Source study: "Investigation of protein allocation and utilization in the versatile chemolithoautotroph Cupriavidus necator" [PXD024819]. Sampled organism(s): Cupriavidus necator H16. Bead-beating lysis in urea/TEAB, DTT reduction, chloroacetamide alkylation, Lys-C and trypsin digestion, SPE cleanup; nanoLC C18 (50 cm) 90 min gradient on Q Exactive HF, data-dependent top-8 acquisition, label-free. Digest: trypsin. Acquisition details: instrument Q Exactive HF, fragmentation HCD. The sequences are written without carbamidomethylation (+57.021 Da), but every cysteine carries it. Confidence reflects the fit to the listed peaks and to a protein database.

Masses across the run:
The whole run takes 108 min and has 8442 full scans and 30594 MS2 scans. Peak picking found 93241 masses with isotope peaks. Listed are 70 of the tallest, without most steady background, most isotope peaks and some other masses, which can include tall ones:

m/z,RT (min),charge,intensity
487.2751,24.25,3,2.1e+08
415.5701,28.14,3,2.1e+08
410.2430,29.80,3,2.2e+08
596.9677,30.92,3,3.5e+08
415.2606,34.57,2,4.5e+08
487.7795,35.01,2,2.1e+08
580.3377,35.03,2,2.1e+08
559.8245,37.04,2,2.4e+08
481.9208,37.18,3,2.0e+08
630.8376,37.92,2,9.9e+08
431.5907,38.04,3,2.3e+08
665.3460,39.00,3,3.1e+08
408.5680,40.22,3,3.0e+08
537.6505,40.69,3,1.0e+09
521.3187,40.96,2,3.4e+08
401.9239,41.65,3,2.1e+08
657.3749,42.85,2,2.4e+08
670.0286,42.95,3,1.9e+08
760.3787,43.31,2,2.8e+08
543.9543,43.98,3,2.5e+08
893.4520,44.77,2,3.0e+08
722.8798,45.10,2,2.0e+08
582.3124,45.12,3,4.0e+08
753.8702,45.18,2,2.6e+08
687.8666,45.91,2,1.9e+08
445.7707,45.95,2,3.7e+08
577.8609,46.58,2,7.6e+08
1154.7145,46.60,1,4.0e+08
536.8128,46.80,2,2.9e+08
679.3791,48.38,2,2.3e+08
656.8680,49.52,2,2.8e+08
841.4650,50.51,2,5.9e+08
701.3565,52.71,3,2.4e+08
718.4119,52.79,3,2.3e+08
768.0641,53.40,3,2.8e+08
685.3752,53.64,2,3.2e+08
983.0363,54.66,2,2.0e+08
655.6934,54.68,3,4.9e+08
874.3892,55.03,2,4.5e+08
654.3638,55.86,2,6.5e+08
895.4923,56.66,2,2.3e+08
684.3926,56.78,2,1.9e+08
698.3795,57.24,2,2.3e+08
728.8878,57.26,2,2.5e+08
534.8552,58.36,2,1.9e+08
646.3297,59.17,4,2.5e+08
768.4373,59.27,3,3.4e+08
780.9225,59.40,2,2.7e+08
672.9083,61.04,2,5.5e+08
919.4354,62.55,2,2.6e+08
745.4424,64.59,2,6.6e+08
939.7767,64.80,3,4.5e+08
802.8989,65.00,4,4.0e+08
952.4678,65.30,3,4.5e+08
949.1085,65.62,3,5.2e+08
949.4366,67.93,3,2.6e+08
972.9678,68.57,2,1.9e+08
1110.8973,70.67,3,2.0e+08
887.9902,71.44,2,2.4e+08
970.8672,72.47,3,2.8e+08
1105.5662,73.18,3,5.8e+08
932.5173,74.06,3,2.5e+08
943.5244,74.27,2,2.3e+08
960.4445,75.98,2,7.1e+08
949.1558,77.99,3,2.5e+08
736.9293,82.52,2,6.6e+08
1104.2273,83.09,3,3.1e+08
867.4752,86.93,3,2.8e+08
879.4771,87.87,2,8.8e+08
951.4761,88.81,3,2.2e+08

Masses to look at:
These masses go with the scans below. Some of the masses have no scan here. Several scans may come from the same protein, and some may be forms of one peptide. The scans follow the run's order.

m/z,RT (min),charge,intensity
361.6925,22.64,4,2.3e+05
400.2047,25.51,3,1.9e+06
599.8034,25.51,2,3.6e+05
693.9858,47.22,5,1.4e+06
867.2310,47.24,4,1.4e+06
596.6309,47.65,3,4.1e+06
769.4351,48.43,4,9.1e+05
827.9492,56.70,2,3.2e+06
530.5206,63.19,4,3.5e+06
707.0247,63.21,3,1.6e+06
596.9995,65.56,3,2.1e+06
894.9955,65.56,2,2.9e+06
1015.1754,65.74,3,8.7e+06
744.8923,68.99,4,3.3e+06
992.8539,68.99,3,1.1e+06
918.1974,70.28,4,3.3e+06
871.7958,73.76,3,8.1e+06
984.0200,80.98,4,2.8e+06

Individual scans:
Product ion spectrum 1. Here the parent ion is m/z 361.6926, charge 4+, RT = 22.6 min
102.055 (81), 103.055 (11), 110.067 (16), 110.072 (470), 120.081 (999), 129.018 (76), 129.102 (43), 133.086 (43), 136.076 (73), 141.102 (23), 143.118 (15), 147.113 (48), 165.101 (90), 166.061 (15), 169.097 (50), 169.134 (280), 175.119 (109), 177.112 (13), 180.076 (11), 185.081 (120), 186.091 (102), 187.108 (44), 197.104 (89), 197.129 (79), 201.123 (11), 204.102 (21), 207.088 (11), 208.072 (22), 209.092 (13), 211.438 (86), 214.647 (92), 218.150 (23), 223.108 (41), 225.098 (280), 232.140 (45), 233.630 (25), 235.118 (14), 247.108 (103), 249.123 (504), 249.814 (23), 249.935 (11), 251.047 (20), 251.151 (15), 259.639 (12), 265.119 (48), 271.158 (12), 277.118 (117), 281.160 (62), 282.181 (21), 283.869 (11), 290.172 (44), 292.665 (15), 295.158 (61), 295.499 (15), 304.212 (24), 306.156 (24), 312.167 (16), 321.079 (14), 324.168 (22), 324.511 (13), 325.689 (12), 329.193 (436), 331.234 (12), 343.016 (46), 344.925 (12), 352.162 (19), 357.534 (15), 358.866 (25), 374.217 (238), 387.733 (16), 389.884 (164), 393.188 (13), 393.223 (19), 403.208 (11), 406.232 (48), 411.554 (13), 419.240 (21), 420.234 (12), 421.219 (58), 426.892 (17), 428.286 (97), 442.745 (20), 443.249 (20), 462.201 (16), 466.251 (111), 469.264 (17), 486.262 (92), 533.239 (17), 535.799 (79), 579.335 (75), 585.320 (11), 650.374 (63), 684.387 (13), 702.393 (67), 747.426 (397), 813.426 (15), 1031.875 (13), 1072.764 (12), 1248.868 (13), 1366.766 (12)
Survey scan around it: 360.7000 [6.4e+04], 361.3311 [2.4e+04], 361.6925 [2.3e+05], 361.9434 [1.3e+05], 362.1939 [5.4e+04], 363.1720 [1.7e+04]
Top hit: FEPVSHPALHPGR
Probability: 0.99
Assigned peaks:
175.119,y(1)
232.140,y(2)
329.193,y(3)
165.101,y(3)++
466.251,y(4)
233.630,y(4)++
579.335,y(5)
290.172,y(5)++
650.374,y(6)
325.689,y(6)++
747.426,y(7)
374.217,y(7)++
249.814,y(7)+++
442.745,y(8)++
295.499,y(8)+++
486.262,y(9)++
324.511,y(9)+++
535.799,y(10)++
357.534,y(10)+++
389.884,y(11)+++
292.665,y(11)++++
277.118,b(2)
312.167,y(3)-NH3
249.123,a(2)
141.102,internal PA-CO
169.097,internal PA
169.134,internal PV-CO
187.108,internal VS
197.104,internal SH-CO
197.129,internal PV
207.088,internal SH-H2O
225.098,internal SH
235.118,internal HP
251.151,internal LH
282.181,internal PAL
306.156,internal HPA
324.168,internal VSH
393.188,internal SHPA
419.240,internal HPAL
421.219,internal PVSH
102.055,immonium E
110.072,immonium H
120.081,immonium F
443.249,y(8)++ M+1

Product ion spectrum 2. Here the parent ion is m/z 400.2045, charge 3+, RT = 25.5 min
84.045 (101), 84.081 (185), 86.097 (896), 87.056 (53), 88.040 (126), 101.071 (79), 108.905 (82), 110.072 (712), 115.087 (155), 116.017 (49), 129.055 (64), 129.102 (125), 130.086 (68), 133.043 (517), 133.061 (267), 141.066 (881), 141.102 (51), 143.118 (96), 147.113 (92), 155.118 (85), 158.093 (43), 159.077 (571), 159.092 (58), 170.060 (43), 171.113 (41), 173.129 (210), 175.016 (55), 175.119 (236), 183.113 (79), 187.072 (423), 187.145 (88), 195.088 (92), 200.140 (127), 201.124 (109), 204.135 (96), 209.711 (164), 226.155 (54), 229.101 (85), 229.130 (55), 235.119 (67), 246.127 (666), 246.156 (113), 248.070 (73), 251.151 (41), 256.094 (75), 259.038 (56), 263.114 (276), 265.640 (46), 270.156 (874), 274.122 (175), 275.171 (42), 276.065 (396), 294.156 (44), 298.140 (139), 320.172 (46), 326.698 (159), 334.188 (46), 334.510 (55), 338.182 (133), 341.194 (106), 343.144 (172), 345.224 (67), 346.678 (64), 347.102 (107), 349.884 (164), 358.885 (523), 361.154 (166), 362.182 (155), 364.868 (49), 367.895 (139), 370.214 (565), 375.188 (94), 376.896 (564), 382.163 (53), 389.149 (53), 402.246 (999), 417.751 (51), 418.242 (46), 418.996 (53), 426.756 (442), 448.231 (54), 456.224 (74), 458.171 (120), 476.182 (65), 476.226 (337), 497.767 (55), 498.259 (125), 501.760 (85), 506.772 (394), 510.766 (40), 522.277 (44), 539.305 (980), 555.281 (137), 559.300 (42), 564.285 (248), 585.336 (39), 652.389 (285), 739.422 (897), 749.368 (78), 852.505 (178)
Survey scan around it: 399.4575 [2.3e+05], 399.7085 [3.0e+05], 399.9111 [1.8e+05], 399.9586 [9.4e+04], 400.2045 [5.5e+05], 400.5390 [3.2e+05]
Top hit: ADCLSIHGVAR
Probability: 0.99
Assigned peaks:
175.119,y(1)
246.156,y(2)
345.224,y(3)
402.246,y(4)
539.305,y(5)
270.156,y(5)++
652.389,y(6)
326.698,y(6)++
739.422,y(7)
370.214,y(7)++
852.505,y(8)
426.756,y(8)++
506.772,y(9)++
338.182,y(9)+++
564.285,y(10)++
187.072,b(2)
347.102,b(3)
158.093,y(1)-NH3
229.130,y(2)-NH3
522.277,y(5)-NH3
417.751,y(8)-H2O++
418.242,y(8)-NH3++
497.767,y(9)-H2O++
498.259,y(9)-NH3++
555.281,y(10)-H2O++
159.077,a(2)
143.118,internal VA-CO
171.113,internal VA
173.129,internal LS-CO
183.113,internal LS-H2O
195.088,internal HG
201.124,internal LS
246.127,internal CL-CO
248.070,internal DC-CO
251.151,internal IH
274.122,internal CL
276.065,internal DC
294.156,internal HGV
343.144,internal CLS-H2O
361.154,internal CLS
389.149,internal DCL
476.182,internal DCLS
86.097,immonium L/I
88.040,immonium D
110.072,immonium H
133.043,immonium C(cam)

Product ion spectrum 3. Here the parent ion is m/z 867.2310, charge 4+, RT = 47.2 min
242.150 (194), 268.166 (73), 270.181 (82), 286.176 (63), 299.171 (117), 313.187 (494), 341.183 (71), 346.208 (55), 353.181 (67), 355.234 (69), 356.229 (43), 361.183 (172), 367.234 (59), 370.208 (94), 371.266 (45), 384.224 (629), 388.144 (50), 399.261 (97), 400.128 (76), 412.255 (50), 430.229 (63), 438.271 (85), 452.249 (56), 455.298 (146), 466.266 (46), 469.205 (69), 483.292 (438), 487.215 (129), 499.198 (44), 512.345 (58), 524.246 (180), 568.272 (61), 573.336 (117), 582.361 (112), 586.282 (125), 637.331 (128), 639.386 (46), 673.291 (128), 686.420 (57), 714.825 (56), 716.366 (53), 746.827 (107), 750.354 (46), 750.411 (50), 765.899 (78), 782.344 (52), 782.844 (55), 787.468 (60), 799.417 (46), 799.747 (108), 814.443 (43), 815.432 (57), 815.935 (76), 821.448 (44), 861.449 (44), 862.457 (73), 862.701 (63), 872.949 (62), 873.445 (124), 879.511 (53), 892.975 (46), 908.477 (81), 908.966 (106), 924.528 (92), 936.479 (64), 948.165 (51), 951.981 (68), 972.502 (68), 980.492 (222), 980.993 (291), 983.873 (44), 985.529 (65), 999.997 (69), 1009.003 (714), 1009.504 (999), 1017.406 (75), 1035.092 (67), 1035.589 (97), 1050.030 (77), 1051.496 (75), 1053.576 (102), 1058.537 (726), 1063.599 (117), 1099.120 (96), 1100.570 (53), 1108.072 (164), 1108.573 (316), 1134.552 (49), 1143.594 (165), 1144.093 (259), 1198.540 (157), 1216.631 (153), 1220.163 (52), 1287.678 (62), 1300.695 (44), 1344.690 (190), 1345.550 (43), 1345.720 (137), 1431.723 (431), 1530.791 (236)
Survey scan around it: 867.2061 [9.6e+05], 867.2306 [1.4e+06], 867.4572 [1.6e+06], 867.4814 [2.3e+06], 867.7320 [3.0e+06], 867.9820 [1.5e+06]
Top hit: ITALILEICGGQAGPVDDHVVNLPQRKPVSLR
Probability: 0.90
Assigned peaks:
879.511,y(15)++
1035.092,y(18)++
1063.599,y(19)++
1099.120,y(20)++
1220.163,y(23)++
985.529,y(27)+++
286.176,b(3)
399.261,b(4)
512.345,b(5)
980.993,b(19)++
268.166,b(3)-H2O
371.266,a(4)
1035.589,y(18)++ M+1
Probably mixed in: ALQAVVGGSADVVSGAYEHTINLQAK, 3+, precursor 866.79. Ions: b(3) 313.187, y(3) 346.208, b(4) 384.224, b(5) 483.292, y(5) 573.336, b(6) 582.361, b(7) 639.386, y(6) 686.420, y(7) 787.468, y(8) 924.528, y(9) 1053.576, y(10) 1216.631, y(11) 1287.678, y(12) 1344.690, y(13) 1431.723, y(14) 1530.791

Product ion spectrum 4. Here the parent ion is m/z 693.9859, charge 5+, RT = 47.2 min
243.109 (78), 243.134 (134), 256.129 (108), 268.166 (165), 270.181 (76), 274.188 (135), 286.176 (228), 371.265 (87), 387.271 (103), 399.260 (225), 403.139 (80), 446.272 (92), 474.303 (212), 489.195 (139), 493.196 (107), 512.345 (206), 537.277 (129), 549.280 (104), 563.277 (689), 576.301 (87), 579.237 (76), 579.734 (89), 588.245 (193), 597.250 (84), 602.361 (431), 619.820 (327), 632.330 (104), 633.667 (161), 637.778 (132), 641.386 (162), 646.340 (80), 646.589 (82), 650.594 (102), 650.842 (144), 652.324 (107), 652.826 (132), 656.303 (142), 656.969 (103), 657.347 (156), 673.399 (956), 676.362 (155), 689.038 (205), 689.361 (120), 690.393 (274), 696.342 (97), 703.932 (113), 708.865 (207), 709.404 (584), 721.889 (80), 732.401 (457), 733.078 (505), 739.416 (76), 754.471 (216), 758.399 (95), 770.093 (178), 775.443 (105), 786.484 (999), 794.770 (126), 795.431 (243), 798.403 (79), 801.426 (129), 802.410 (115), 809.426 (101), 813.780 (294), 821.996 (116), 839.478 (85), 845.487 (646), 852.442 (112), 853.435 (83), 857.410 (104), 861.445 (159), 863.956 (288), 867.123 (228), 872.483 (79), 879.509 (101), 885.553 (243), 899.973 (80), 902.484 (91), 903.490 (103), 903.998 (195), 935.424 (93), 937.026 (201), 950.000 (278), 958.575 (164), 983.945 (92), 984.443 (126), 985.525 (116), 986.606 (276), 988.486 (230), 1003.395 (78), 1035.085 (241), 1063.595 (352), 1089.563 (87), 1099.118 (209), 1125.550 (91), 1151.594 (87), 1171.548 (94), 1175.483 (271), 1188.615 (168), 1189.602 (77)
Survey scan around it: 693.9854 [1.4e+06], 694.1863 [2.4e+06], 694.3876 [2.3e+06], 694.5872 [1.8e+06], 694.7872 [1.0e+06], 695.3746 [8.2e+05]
Same neutral mass as scan 3, in a different charge state and at about the same time. Recurring here: scan 3's b(3), b(4), b(5), y(15)++, y(18)++, y(19)++, y(20)++ and y(27)+++.
Top hit: ITALILEICGGQAGPVDDHVVNLPQRKPVSLR
Probability: 0.90
Assigned peaks:
474.303,y(4)
703.932,y(12)++
821.996,y(14)++
879.509,y(15)++
937.026,y(16)++
1035.085,y(18)++
690.393,y(18)+++
1063.595,y(19)++
709.404,y(19)+++
1099.118,y(20)++
733.078,y(20)+++
794.770,y(22)+++
813.780,y(23)+++
867.123,y(24)+++
985.525,y(27)+++
286.176,b(3)
399.260,b(4)
512.345,b(5)
754.471,b(7)
268.166,b(3)-H2O
371.265,a(4)
243.109,internal GGQ
403.139,internal CGGQ
Probably mixed in: TSDNAGDGTTTATVLAQSIVR, 3+, precursor 693.35. Ions: y(2) 274.188, y(3) 387.271, b(5) 489.195, y(5) 602.361, y(6) 673.399, y(7) 786.484, y(8) 885.553, y(9) 986.606

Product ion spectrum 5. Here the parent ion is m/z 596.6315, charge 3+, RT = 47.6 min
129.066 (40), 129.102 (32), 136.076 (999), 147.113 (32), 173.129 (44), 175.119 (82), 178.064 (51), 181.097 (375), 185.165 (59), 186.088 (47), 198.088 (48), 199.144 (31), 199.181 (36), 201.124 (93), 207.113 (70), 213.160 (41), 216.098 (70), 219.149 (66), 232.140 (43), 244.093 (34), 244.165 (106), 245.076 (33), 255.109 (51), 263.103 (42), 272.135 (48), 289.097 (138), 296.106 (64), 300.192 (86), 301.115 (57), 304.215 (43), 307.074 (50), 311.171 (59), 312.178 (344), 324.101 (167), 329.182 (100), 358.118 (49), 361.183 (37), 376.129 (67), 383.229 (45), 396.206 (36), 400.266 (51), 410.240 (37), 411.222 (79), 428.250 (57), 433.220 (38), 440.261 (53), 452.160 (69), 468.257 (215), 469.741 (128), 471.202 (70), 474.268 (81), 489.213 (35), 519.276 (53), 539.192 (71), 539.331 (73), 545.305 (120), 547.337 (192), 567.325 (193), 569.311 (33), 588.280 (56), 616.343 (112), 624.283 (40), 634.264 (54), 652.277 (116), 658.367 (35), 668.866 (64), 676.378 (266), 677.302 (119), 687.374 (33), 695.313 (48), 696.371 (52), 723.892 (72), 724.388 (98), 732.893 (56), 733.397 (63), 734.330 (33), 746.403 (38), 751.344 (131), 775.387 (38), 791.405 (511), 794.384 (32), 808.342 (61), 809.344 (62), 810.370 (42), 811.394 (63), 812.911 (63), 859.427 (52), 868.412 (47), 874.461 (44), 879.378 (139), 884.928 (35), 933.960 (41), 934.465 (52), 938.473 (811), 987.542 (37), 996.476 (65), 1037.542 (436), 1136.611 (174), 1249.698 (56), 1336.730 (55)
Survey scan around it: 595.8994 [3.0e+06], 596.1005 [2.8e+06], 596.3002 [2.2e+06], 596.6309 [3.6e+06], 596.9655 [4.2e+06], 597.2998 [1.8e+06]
Top hit: YCQSLVVFDEFRPK
Probability: 0.99
Assigned peaks:
147.113,y(1)
244.165,y(2)
400.266,y(3)
547.337,y(4)
676.378,y(5)
791.405,y(6)
396.206,y(6)++
938.473,y(7)
469.741,y(7)++
1037.542,y(8)
519.276,y(8)++
1136.611,y(9)
1249.698,y(10)
1336.730,y(11)
668.866,y(11)++
732.893,y(12)++
812.911,y(13)++
324.101,b(2)
452.160,b(3)
539.192,b(4)
652.277,b(5)
751.344,b(6)
129.102,y(1)-H2O
658.367,y(5)-H2O
616.343,y(10)-H2O++
723.892,y(12)-H2O++
724.388,y(12)-NH3++
634.264,b(5)-H2O
296.106,a(2)
624.283,a(5)
173.129,internal SL-CO
185.165,internal LV-CO
198.088,internal QS-H2O
199.144,internal VV
201.124,internal SL
213.160,internal LV
216.098,internal QS
245.076,internal DE
263.103,internal FD
289.097,internal CQ
300.192,internal SLV
311.171,internal QSL-H2O
329.182,internal QSL
358.118,internal CQS-H2O
376.129,internal CQS
428.250,internal QSLV
433.220,internal EFR
489.213,internal CQSL
136.076,immonium Y
733.397,y(12)++ M+1
Probably mixed in: DRPVVEDGQIVIRPMNYLAMSYDHR, 5+, precursor 595.70. Ions: y(1) 175.119, b(2) 272.135, y(2) 312.178, b(4) 468.257, b(5) 567.325, y(5) 677.302, b(6) 696.371, y(6) 808.342, b(7) 811.394, b(8) 868.412, y(7) 879.378, b(9) 996.476

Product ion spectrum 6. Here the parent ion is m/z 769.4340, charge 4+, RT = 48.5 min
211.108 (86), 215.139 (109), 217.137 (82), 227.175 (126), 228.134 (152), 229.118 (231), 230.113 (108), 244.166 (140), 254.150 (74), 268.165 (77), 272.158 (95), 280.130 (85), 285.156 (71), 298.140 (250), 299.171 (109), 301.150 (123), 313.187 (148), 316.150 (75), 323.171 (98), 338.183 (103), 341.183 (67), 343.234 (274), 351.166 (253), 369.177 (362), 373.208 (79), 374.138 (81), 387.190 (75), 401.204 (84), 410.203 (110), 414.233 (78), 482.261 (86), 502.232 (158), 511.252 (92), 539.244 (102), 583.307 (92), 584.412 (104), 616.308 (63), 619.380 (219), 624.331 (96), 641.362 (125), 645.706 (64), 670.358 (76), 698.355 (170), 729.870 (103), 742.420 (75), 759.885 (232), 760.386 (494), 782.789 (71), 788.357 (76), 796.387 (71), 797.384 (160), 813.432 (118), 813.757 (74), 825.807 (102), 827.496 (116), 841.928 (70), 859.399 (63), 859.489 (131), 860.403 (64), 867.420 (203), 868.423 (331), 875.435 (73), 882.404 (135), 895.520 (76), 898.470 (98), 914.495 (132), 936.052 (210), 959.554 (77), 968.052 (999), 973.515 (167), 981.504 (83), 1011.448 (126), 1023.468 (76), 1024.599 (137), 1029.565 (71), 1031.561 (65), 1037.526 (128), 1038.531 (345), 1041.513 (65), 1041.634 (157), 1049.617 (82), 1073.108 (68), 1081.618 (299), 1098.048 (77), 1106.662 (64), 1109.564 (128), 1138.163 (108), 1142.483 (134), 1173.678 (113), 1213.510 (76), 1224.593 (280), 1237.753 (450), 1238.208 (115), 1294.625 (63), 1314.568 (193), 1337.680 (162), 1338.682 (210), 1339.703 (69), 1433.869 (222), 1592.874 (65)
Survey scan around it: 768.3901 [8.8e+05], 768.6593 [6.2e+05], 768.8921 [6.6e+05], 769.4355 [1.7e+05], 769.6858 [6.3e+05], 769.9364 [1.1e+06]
Top hit: EVSALTGAALNLPEM[Oxidation]KPVPVTIQDKLPVK
Probability: 0.99
Assigned peaks:
343.234,y(3)
584.412,y(5)
827.496,y(7)
1041.634,y(9)
1237.753,y(11)
619.380,y(11)++
1433.869,y(13)
968.052,y(17)++
645.706,y(17)+++
1024.599,y(18)++
1081.618,y(19)++
1138.163,y(20)++
1173.678,y(21)++
782.789,y(21)+++
229.118,b(2)
316.150,b(3)
387.190,b(4)
936.052,y(17)-CH4SO++
1049.617,y(19)-CH4SO++
1073.108,y(19)-NH3++
211.108,b(2)-H2O
298.140,b(3)-H2O
369.177,b(4)-H2O
482.261,b(5)-H2O
583.307,b(6)-H2O
230.113,internal TGA
254.150,internal SAL-H2O
272.158,internal SAL
299.171,internal ALN
301.150,internal TGAA
313.187,internal GAAL
373.208,internal SALT
374.138,internal PEM[Oxidation]
502.232,internal PEM[Oxidation]K
698.355,internal PEM[Oxidation]KPV

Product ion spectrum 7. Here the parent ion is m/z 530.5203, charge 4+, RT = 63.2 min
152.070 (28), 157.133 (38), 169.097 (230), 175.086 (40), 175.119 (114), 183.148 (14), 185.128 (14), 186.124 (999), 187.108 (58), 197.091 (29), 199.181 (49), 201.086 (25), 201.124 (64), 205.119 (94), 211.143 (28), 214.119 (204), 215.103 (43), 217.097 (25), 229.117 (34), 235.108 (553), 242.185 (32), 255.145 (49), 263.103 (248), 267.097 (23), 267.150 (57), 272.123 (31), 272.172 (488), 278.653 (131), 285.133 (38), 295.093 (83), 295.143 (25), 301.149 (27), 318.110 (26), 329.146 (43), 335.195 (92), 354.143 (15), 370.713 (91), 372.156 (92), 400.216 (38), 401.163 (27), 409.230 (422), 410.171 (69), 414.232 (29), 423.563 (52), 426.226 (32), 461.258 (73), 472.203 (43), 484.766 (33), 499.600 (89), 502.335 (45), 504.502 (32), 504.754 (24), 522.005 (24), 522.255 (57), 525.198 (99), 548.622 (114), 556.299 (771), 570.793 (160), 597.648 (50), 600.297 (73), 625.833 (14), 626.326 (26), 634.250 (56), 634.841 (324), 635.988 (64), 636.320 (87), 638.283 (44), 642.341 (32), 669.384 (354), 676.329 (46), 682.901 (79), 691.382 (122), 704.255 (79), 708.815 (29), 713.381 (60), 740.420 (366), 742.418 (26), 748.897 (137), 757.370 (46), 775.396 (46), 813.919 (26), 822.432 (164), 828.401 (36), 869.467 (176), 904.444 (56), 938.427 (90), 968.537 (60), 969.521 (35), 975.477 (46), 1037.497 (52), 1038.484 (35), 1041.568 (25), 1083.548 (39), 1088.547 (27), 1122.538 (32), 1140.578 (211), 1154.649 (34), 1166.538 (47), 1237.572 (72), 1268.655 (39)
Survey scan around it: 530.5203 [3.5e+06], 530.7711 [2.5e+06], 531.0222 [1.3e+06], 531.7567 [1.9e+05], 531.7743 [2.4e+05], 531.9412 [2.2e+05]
Top hit: NVDFFDIKGDVEALFHPR
Probability: 0.99
Assigned peaks:
175.119,y(1)
272.172,y(2)
409.230,y(3)
205.119,y(3)++
556.299,y(4)
278.653,y(4)++
669.384,y(5)
335.195,y(5)++
740.420,y(6)
370.713,y(6)++
869.467,y(7)
968.537,y(8)
484.766,y(8)++
1083.548,y(9)
1140.578,y(10)
570.793,y(10)++
634.841,y(11)++
423.563,y(11)+++
691.382,y(12)++
461.258,y(12)+++
748.897,y(13)++
499.600,y(13)+++
822.432,y(14)++
548.622,y(14)+++
597.648,y(15)+++
635.988,y(16)+++
214.119,b(2)
329.146,b(3)
255.145,y(2)-NH3
426.226,y(7)-H2O++
625.833,y(11)-H2O++
626.326,y(11)-NH3++
813.919,y(14)-NH3++
197.091,b(2)-NH3
186.124,a(2)
301.149,a(3)
157.133,internal AL-CO
185.128,internal AL
187.108,internal VD-CO
201.086,internal EA
201.124,internal DI-CO
215.103,internal VD
229.117,internal DI
235.108,internal DF-CO
242.185,internal IK
263.103,internal DF
267.150,internal FF-CO
272.123,internal GDV
285.133,internal FH
295.143,internal FF
400.216,internal KGDV
410.171,internal DFF
414.232,internal DIKG
525.198,internal DFFD
636.320,y(16)+++ M+1

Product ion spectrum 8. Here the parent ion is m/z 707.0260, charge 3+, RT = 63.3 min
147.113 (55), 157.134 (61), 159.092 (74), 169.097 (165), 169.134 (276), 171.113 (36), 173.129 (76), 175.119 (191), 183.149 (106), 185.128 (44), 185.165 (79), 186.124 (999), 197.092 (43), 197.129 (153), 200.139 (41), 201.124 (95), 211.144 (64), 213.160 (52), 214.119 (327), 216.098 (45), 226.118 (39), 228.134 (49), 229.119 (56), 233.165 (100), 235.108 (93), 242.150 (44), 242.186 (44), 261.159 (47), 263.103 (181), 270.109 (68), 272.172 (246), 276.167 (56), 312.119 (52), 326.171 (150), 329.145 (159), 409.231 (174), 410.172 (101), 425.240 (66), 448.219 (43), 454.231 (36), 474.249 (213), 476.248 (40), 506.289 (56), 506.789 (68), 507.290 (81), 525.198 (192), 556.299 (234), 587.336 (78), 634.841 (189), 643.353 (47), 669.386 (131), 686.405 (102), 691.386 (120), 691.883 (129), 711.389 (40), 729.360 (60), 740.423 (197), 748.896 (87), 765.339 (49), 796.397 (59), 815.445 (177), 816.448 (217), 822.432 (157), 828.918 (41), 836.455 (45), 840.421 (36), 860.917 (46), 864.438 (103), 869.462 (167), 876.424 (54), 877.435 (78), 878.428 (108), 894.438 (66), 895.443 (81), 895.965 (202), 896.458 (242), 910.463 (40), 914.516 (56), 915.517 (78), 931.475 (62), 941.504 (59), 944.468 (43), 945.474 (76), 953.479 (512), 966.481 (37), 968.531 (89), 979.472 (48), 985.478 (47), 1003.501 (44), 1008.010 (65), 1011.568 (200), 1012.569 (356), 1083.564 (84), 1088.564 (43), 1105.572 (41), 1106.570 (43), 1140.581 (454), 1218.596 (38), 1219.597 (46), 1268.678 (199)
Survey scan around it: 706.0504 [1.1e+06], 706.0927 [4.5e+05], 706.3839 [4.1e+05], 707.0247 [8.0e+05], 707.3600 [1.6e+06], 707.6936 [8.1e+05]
The same neutral mass as scan 7, in a different charge state and at about the same time. Shared peaks include scan 7's y(7), y(8), y(9), y(10), y(11)++, y(12)++, y(13)++ and y(14)++.
Top hit: NVDFFDIKGDVEALFHPR
Probability: 0.99
Assigned peaks:
175.119,y(1)
272.172,y(2)
409.231,y(3)
556.299,y(4)
669.386,y(5)
740.423,y(6)
869.462,y(7)
968.531,y(8)
1083.564,y(9)
1140.581,y(10)
1268.678,y(11)
634.841,y(11)++
691.386,y(12)++
748.896,y(13)++
822.432,y(14)++
895.965,y(15)++
953.479,y(16)++
214.119,b(2)
329.145,b(3)
944.468,y(16)-H2O++
197.092,b(2)-NH3
312.119,b(3)-NH3
186.124,a(2)
157.134,internal AL-CO
185.128,internal AL
201.124,internal DI-CO
229.119,internal DI
233.165,internal LF-CO
235.108,internal DF-CO
242.186,internal IK
261.159,internal LF
263.103,internal DF
410.172,internal DFF
525.198,internal DFFD
691.883,y(12)++ M+1
Probably mixed in: LVQTM[Oxidation]GTFPLPVEVIPMAR, 3+, precursor 705.72. Ions: b(2) 213.160, y(4) 474.249, y(5) 587.336, y(6) 686.405, y(7) 815.445, b(8) 894.438, y(8) 914.516, y(9) 1011.568

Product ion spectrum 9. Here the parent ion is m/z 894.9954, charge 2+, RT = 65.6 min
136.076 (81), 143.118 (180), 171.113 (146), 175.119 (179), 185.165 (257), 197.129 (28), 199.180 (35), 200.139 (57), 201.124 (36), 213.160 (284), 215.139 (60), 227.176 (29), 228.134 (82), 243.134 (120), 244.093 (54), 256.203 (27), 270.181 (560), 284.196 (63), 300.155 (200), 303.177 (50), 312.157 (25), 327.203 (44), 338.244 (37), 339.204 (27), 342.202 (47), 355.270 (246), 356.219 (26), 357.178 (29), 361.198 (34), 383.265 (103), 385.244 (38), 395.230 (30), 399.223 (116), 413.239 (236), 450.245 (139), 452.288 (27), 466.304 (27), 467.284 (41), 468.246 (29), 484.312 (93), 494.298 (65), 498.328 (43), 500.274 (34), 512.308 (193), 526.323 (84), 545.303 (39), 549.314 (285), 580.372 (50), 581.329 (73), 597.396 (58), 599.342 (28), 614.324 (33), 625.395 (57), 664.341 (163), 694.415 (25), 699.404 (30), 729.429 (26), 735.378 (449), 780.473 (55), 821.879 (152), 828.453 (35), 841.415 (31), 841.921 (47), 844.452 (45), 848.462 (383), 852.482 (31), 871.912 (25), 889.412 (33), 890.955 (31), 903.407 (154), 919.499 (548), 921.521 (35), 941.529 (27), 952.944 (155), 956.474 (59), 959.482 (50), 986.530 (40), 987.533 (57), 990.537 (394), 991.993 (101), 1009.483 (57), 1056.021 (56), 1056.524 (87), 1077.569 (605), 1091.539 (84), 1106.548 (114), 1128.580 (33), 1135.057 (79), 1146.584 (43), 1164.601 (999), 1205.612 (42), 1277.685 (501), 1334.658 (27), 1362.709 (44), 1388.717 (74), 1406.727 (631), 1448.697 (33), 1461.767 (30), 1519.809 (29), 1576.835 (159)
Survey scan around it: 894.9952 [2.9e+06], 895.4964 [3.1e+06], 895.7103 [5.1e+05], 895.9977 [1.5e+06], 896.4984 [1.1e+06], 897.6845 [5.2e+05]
Top hit: VLGIELSSAAIADVFQR
Probability: 0.99
Assigned peaks:
175.119,y(1)
303.177,y(2)
450.245,y(3)
549.314,y(4)
664.341,y(5)
735.378,y(6)
848.462,y(7)
919.499,y(8)
990.537,y(9)
1077.569,y(10)
1164.601,y(11)
1277.685,y(12)
1406.727,y(13)
1519.809,y(14)
1576.835,y(15)
213.160,b(2)
270.181,b(3)
383.265,b(4)
512.308,b(5)
625.395,b(6)
941.529,b(10)
1146.584,y(11)-H2O
1388.717,y(13)-H2O
494.298,b(5)-H2O
694.415,b(7)-H2O
852.482,b(9)-H2O
185.165,a(2)
355.270,a(4)
484.312,a(5)
597.396,a(6)
143.118,internal LG-CO
171.113,internal LG
201.124,internal LS
215.139,internal IE-CO
243.134,internal IE
284.196,internal LGI
300.155,internal GIE
327.203,internal AAIA
356.219,internal IEL
399.223,internal IADV
413.239,internal LGIE

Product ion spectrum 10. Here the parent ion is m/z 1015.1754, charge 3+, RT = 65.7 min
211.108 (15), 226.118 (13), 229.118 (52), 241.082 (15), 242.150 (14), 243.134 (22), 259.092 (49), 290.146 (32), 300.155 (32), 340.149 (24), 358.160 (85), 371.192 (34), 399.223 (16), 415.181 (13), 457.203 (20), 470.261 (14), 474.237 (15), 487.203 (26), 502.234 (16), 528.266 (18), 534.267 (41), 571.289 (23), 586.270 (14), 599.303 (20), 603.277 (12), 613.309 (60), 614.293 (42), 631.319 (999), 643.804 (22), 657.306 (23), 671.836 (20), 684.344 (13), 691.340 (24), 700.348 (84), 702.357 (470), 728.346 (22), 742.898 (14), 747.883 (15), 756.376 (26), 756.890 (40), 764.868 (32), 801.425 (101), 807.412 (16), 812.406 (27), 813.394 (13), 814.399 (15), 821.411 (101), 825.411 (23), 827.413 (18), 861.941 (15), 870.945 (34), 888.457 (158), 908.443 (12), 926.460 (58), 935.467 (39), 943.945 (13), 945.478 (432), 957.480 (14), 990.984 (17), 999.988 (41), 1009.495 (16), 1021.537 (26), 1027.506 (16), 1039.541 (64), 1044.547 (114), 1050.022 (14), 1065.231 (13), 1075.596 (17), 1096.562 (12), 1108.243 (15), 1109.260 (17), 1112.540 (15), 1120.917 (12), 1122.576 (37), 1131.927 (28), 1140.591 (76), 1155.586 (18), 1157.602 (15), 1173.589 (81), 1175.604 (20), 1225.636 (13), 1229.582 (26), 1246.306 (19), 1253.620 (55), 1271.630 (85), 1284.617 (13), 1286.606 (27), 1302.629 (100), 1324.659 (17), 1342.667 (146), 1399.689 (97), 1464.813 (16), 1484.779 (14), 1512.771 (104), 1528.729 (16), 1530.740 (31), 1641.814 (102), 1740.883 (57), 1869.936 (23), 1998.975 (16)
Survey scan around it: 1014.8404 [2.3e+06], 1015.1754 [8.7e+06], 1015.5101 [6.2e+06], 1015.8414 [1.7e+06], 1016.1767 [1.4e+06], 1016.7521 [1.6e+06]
Top hit: ISTDALSHTLTMAGLEVEEVGSVAPPFDR via the M+1 peak
Probability: 0.99
Assigned peaks:
290.146,y(2)
534.267,y(4)
631.319,y(5)
702.357,y(6)
801.425,y(7)
888.457,y(8)
945.478,y(9)
1044.547,y(10)
1173.589,y(11)
1302.629,y(12)
1530.740,y(14)
825.411,b(8)
926.460,b(9)
1039.541,b(10)
1140.591,b(11)
1271.630,b(12)
1342.667,b(13)
671.836,b(13)++
1399.689,b(14)
700.348,b(14)++
1512.771,b(15)
756.890,b(15)++
1641.814,b(16)
821.411,b(16)++
1740.883,b(17)
870.945,b(17)++
1869.936,b(18)
935.467,b(18)++
1998.975,b(19)
999.988,b(19)++
613.309,y(5)-H2O
614.293,y(5)-NH3
684.344,y(6)-H2O
1155.586,y(11)-H2O
1284.617,y(12)-H2O
1050.022,y(20)-H2O++
908.443,b(9)-H2O
1021.537,b(10)-H2O
1122.576,b(11)-H2O
1253.620,b(12)-H2O
1324.659,b(13)-H2O
691.340,b(14)-H2O++
747.883,b(15)-H2O++
812.406,b(16)-H2O++
861.941,b(17)-H2O++
990.984,b(19)-H2O++
1112.540,b(22)-H2O++
1484.779,a(15)
211.108,internal EV-H2O
229.118,internal EV
241.082,internal EE-H2O
242.150,internal AGL
243.134,internal LE
259.092,internal EE
300.155,internal DAL
340.149,internal EVE-H2O
358.160,internal EVE
371.192,internal AGLE
399.223,internal GLEV
415.181,internal EEVG
487.203,internal EVEE

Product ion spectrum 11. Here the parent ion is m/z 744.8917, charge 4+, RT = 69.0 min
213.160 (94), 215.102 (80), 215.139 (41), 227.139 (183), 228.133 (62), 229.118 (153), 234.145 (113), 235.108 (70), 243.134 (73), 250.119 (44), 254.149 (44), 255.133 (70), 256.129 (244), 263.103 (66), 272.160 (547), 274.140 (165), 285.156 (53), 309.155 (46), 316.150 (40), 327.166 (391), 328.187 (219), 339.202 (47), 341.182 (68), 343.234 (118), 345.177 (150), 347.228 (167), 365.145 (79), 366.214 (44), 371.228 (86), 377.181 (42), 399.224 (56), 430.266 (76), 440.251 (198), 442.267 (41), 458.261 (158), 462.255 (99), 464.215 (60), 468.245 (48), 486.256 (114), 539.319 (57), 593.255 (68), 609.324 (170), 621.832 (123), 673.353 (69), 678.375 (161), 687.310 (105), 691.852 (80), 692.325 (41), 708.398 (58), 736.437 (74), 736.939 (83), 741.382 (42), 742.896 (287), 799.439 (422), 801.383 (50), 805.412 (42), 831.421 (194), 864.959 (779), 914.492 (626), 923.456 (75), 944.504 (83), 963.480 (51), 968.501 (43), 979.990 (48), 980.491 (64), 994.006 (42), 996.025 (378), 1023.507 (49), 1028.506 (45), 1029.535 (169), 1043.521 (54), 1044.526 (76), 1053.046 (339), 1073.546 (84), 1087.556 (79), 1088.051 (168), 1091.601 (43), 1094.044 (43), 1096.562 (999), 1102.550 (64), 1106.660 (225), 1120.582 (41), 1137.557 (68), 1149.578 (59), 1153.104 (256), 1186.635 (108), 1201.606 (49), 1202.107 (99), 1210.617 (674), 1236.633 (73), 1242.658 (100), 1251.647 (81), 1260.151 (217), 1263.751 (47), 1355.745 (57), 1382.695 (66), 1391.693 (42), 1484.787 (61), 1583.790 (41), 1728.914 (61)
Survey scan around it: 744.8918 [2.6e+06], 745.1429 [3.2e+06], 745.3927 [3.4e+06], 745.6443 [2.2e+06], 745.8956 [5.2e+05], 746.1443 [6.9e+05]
Top hit: SVSALVDISNYVMLELGRPSHVFDLSK
Probability: 0.99
Assigned peaks:
234.145,y(2)
347.228,y(3)
462.255,y(4)
609.324,y(5)
708.398,y(6)
1029.535,y(9)
1242.658,y(11)
621.832,y(11)++
1355.745,y(12)
678.375,y(12)++
1484.787,y(13)
742.896,y(13)++
799.439,y(14)++
1728.914,y(15)
864.959,y(15)++
914.492,y(16)++
996.025,y(17)++
1053.046,y(18)++
1096.562,y(19)++
1153.104,y(20)++
1210.617,y(21)++
1260.151,y(22)++
274.140,b(3)
345.177,b(4)
458.261,b(5)
1149.578,b(11)
1044.526,y(18)-NH3++
1087.556,y(19)-H2O++
1088.051,y(19)-NH3++
1201.606,y(21)-H2O++
1202.107,y(21)-NH3++
1251.647,y(22)-NH3++
256.129,b(3)-H2O
327.166,b(4)-H2O
440.251,b(5)-H2O
539.319,b(6)-H2O
968.501,b(10)-H2O
430.266,a(5)
213.160,internal LV
215.102,internal VD
215.139,internal LE-CO
229.118,internal DI
235.108,internal FD-CO
243.134,internal LE
254.149,internal SAL-H2O
263.103,internal FD
272.160,internal SAL
316.150,internal DIS
328.187,internal LVD
365.145,internal SNY
371.228,internal VSAL
377.181,internal NYV
399.224,internal ALVD
464.215,internal SNYV

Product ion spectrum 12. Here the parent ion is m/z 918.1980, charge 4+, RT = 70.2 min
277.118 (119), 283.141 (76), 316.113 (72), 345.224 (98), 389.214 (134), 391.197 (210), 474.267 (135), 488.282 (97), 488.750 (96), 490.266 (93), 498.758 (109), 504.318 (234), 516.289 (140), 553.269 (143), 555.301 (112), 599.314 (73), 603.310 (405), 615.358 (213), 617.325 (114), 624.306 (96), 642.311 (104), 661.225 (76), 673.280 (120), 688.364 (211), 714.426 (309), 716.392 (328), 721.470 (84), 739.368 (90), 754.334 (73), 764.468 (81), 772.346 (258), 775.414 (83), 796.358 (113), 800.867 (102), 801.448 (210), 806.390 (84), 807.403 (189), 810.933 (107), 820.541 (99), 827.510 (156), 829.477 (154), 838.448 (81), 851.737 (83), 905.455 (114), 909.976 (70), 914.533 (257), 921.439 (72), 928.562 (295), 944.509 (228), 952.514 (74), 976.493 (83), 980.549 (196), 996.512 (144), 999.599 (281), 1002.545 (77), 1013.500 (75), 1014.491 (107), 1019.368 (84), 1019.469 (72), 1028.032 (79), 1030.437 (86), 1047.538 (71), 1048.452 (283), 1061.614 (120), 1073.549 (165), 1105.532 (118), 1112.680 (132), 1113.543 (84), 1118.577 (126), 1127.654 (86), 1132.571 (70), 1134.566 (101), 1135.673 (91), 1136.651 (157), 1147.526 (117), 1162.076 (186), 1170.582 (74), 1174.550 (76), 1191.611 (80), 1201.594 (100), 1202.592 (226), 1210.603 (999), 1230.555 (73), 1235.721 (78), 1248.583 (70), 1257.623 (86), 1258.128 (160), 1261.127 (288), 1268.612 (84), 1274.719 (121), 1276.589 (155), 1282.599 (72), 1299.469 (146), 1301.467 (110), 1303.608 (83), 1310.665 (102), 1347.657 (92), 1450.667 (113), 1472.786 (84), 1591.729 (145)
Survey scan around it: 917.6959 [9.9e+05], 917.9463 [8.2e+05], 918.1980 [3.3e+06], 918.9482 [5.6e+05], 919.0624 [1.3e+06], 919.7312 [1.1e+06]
Top hit: TQGAEGEVFEVTPPSYRFDIEIEEDLIEEVAR via the M+2 peak
Probability: 0.90
Assigned peaks:
345.224,y(3)
474.267,y(4)
603.310,y(5)
716.392,y(6)
829.477,y(7)
944.509,y(8)
1073.549,y(9)
1202.592,y(10)
1113.543,y(18)++
1162.076,y(19)++
1210.603,y(20)++
807.403,y(20)+++
1261.127,y(21)++
1310.665,y(22)++
673.280,b(7)
772.346,b(8)
1048.452,b(10)
1147.526,b(11)
1248.583,b(12)
1201.594,y(20)-H2O++
754.334,b(8)-H2O
1230.555,b(12)-H2O
316.113,internal EGE

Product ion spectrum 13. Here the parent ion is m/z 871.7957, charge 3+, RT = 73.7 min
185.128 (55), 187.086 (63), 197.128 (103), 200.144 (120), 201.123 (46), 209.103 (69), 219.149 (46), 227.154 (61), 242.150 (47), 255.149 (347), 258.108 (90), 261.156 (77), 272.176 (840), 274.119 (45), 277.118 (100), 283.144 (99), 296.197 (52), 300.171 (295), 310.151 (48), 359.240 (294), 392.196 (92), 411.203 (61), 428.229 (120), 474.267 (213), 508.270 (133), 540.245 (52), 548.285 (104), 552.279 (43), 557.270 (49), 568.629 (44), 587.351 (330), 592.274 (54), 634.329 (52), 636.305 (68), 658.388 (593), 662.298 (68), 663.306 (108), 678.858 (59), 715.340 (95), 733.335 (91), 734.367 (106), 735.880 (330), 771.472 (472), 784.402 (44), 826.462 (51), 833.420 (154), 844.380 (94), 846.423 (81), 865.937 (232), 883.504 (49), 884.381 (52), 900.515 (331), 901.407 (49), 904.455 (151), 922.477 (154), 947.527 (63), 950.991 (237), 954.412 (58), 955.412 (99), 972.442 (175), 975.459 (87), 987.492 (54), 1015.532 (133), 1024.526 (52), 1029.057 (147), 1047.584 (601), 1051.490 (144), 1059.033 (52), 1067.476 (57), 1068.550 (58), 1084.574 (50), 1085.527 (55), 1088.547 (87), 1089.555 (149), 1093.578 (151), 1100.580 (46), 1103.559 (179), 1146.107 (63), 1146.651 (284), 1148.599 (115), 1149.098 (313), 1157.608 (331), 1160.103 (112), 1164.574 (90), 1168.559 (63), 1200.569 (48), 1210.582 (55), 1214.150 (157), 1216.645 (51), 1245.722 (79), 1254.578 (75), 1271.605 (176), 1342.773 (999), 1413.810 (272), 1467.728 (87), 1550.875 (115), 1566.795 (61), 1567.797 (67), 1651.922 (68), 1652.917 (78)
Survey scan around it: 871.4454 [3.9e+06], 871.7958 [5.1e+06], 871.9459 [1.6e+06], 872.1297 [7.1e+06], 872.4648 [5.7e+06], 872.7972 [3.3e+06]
Top hit: WLQEYELTHAPVVFELALDALR
Probability: 0.99
Assigned peaks:
359.240,y(3)
474.267,y(4)
587.351,y(5)
658.388,y(6)
771.472,y(7)
900.515,y(8)
1047.584,y(9)
1146.651,y(10)
1245.722,y(11)
1342.773,y(12)
1413.810,y(13)
1550.875,y(14)
1651.922,y(15)
826.462,y(15)++
947.527,y(17)++
1029.057,y(18)++
1093.578,y(19)++
1157.608,y(20)++
1214.150,y(21)++
300.171,b(2)
428.229,b(3)
557.270,b(4)
1200.569,b(9)
1271.605,b(10)
636.305,b(10)++
1467.728,b(12)
734.367,b(12)++
1566.795,b(13)
1084.574,y(19)-H2O++
1148.599,y(20)-H2O++
1149.098,y(20)-NH3++
411.203,b(3)-NH3
540.245,b(4)-NH3
592.274,b(9)-NH3++
1254.578,b(10)-NH3
272.176,a(2)
185.128,internal LA
197.128,internal PV
209.103,internal HA
242.150,internal LQ
258.108,internal QE
277.118,internal FE
296.197,internal PVV
310.151,internal THA
1567.797,b(13) M+1
1652.917,y(15) M+1

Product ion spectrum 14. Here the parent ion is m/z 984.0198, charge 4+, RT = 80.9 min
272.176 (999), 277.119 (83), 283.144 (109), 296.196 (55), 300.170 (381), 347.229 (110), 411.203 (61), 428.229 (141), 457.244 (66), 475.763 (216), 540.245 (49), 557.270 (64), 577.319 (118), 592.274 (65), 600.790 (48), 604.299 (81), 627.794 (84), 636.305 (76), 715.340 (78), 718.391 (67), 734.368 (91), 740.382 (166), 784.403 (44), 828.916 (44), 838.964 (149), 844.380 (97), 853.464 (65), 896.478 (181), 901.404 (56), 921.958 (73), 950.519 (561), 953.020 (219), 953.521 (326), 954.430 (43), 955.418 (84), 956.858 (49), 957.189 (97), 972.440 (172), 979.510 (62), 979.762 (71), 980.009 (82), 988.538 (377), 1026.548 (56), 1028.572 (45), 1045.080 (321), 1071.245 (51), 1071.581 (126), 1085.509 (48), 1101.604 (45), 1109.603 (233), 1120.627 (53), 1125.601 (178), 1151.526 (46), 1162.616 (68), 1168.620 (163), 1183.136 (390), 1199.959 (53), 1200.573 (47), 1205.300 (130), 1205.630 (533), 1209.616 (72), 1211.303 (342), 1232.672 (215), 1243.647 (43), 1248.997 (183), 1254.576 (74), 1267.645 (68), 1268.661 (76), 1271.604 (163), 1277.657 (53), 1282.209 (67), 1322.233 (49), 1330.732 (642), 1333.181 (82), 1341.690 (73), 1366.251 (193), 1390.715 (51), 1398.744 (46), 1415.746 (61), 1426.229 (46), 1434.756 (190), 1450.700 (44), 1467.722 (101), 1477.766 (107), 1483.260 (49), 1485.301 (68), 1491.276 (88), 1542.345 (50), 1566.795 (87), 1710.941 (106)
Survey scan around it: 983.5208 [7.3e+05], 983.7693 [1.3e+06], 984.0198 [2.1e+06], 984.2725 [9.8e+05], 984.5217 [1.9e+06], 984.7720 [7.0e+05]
Top hit: WLQEYELTHAPVVFELALDALRDTGLPLYTEISK via the M+2 peak
Probability: 0.99
Assigned peaks:
347.229,y(3)
577.319,y(5)
740.382,y(6)
853.464,y(7)
950.519,y(8)
475.763,y(8)++
1120.627,y(10)
838.964,y(15)++
896.478,y(16)++
953.020,y(17)++
988.538,y(18)++
1045.080,y(19)++
1109.603,y(20)++
1183.136,y(21)++
1232.672,y(22)++
1282.209,y(23)++
1330.732,y(24)++
1366.251,y(25)++
956.858,y(26)+++
1485.301,y(27)++
1071.245,y(29)+++
1125.601,y(30)+++
1168.620,y(31)+++
1211.303,y(32)+++
1248.997,y(33)+++
300.170,b(2)
428.229,b(3)
557.270,b(4)
1200.573,b(9)
600.790,b(9)++
1271.604,b(10)
636.305,b(10)++
1467.722,b(12)
734.368,b(12)++
1566.795,b(13)
921.958,b(15)++
1491.276,b(26)++
411.203,b(3)-NH3
540.245,b(4)-NH3
592.274,b(9)-NH3++
1254.576,b(10)-NH3
627.794,b(10)-NH3++
1450.700,b(12)-NH3
1426.229,b(25)-NH3++
272.176,a(2)
277.119,internal FE
296.196,internal PVV
604.299,internal PLYTE
953.521,y(17)++ M+1
957.189,y(26)+++ M+1
1071.581,y(29)+++ M+1

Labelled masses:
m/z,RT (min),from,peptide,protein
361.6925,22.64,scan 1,FEPVSHPALHPGR,pheT
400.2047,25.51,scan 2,ADCLSIHGVAR,pheT
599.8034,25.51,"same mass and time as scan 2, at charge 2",ADCLSIHGVAR,pheT
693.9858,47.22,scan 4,ITALILEICGGQAGPVDDHVVNLPQRKPVSLR,pheT
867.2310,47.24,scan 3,ITALILEICGGQAGPVDDHVVNLPQRKPVSLR,pheT
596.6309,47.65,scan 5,YCQSLVVFDEFRPK,pheT
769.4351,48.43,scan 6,EVSALTGAALNLPEM[Oxidation]KPVPVTIQDKLPVK,pheT
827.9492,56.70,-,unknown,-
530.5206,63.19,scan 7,NVDFFDIKGDVEALFHPR,pheT
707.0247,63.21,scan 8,NVDFFDIKGDVEALFHPR,pheT
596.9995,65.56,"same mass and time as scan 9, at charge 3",VLGIELSSAAIADVFQR,pheT
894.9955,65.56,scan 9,VLGIELSSAAIADVFQR,pheT
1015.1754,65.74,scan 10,ISTDALSHTLTMAGLEVEEVGSVAPPFDR via the M+1 peak,pheT
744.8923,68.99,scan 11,SVSALVDISNYVMLELGRPSHVFDLSK,pheT
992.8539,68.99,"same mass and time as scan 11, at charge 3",SVSALVDISNYVMLELGRPSHVFDLSK,pheT
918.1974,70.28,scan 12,TQGAEGEVFEVTPPSYRFDIEIEEDLIEEVAR via the M+2 peak,pheT
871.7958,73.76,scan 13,WLQEYELTHAPVVFELALDALR,pheT
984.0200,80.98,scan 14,WLQEYELTHAPVVFELALDALRDTGLPLYTEISK via the M+2 peak,pheT

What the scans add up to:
- Scans 1, 2, 3, 4, 5, 6, 7, 8, 9, 10, 11, 12, 13 and 14: 12 peptides of Phenylalanine--tRNA ligase beta subunit (pheT, Q0KBY8). These scans cover residues 17-45, 174-213, 252-278, 383-414, 421-437, 445-476, 626-643, 647-659, 680-713 and 750-763 of its 815 residues.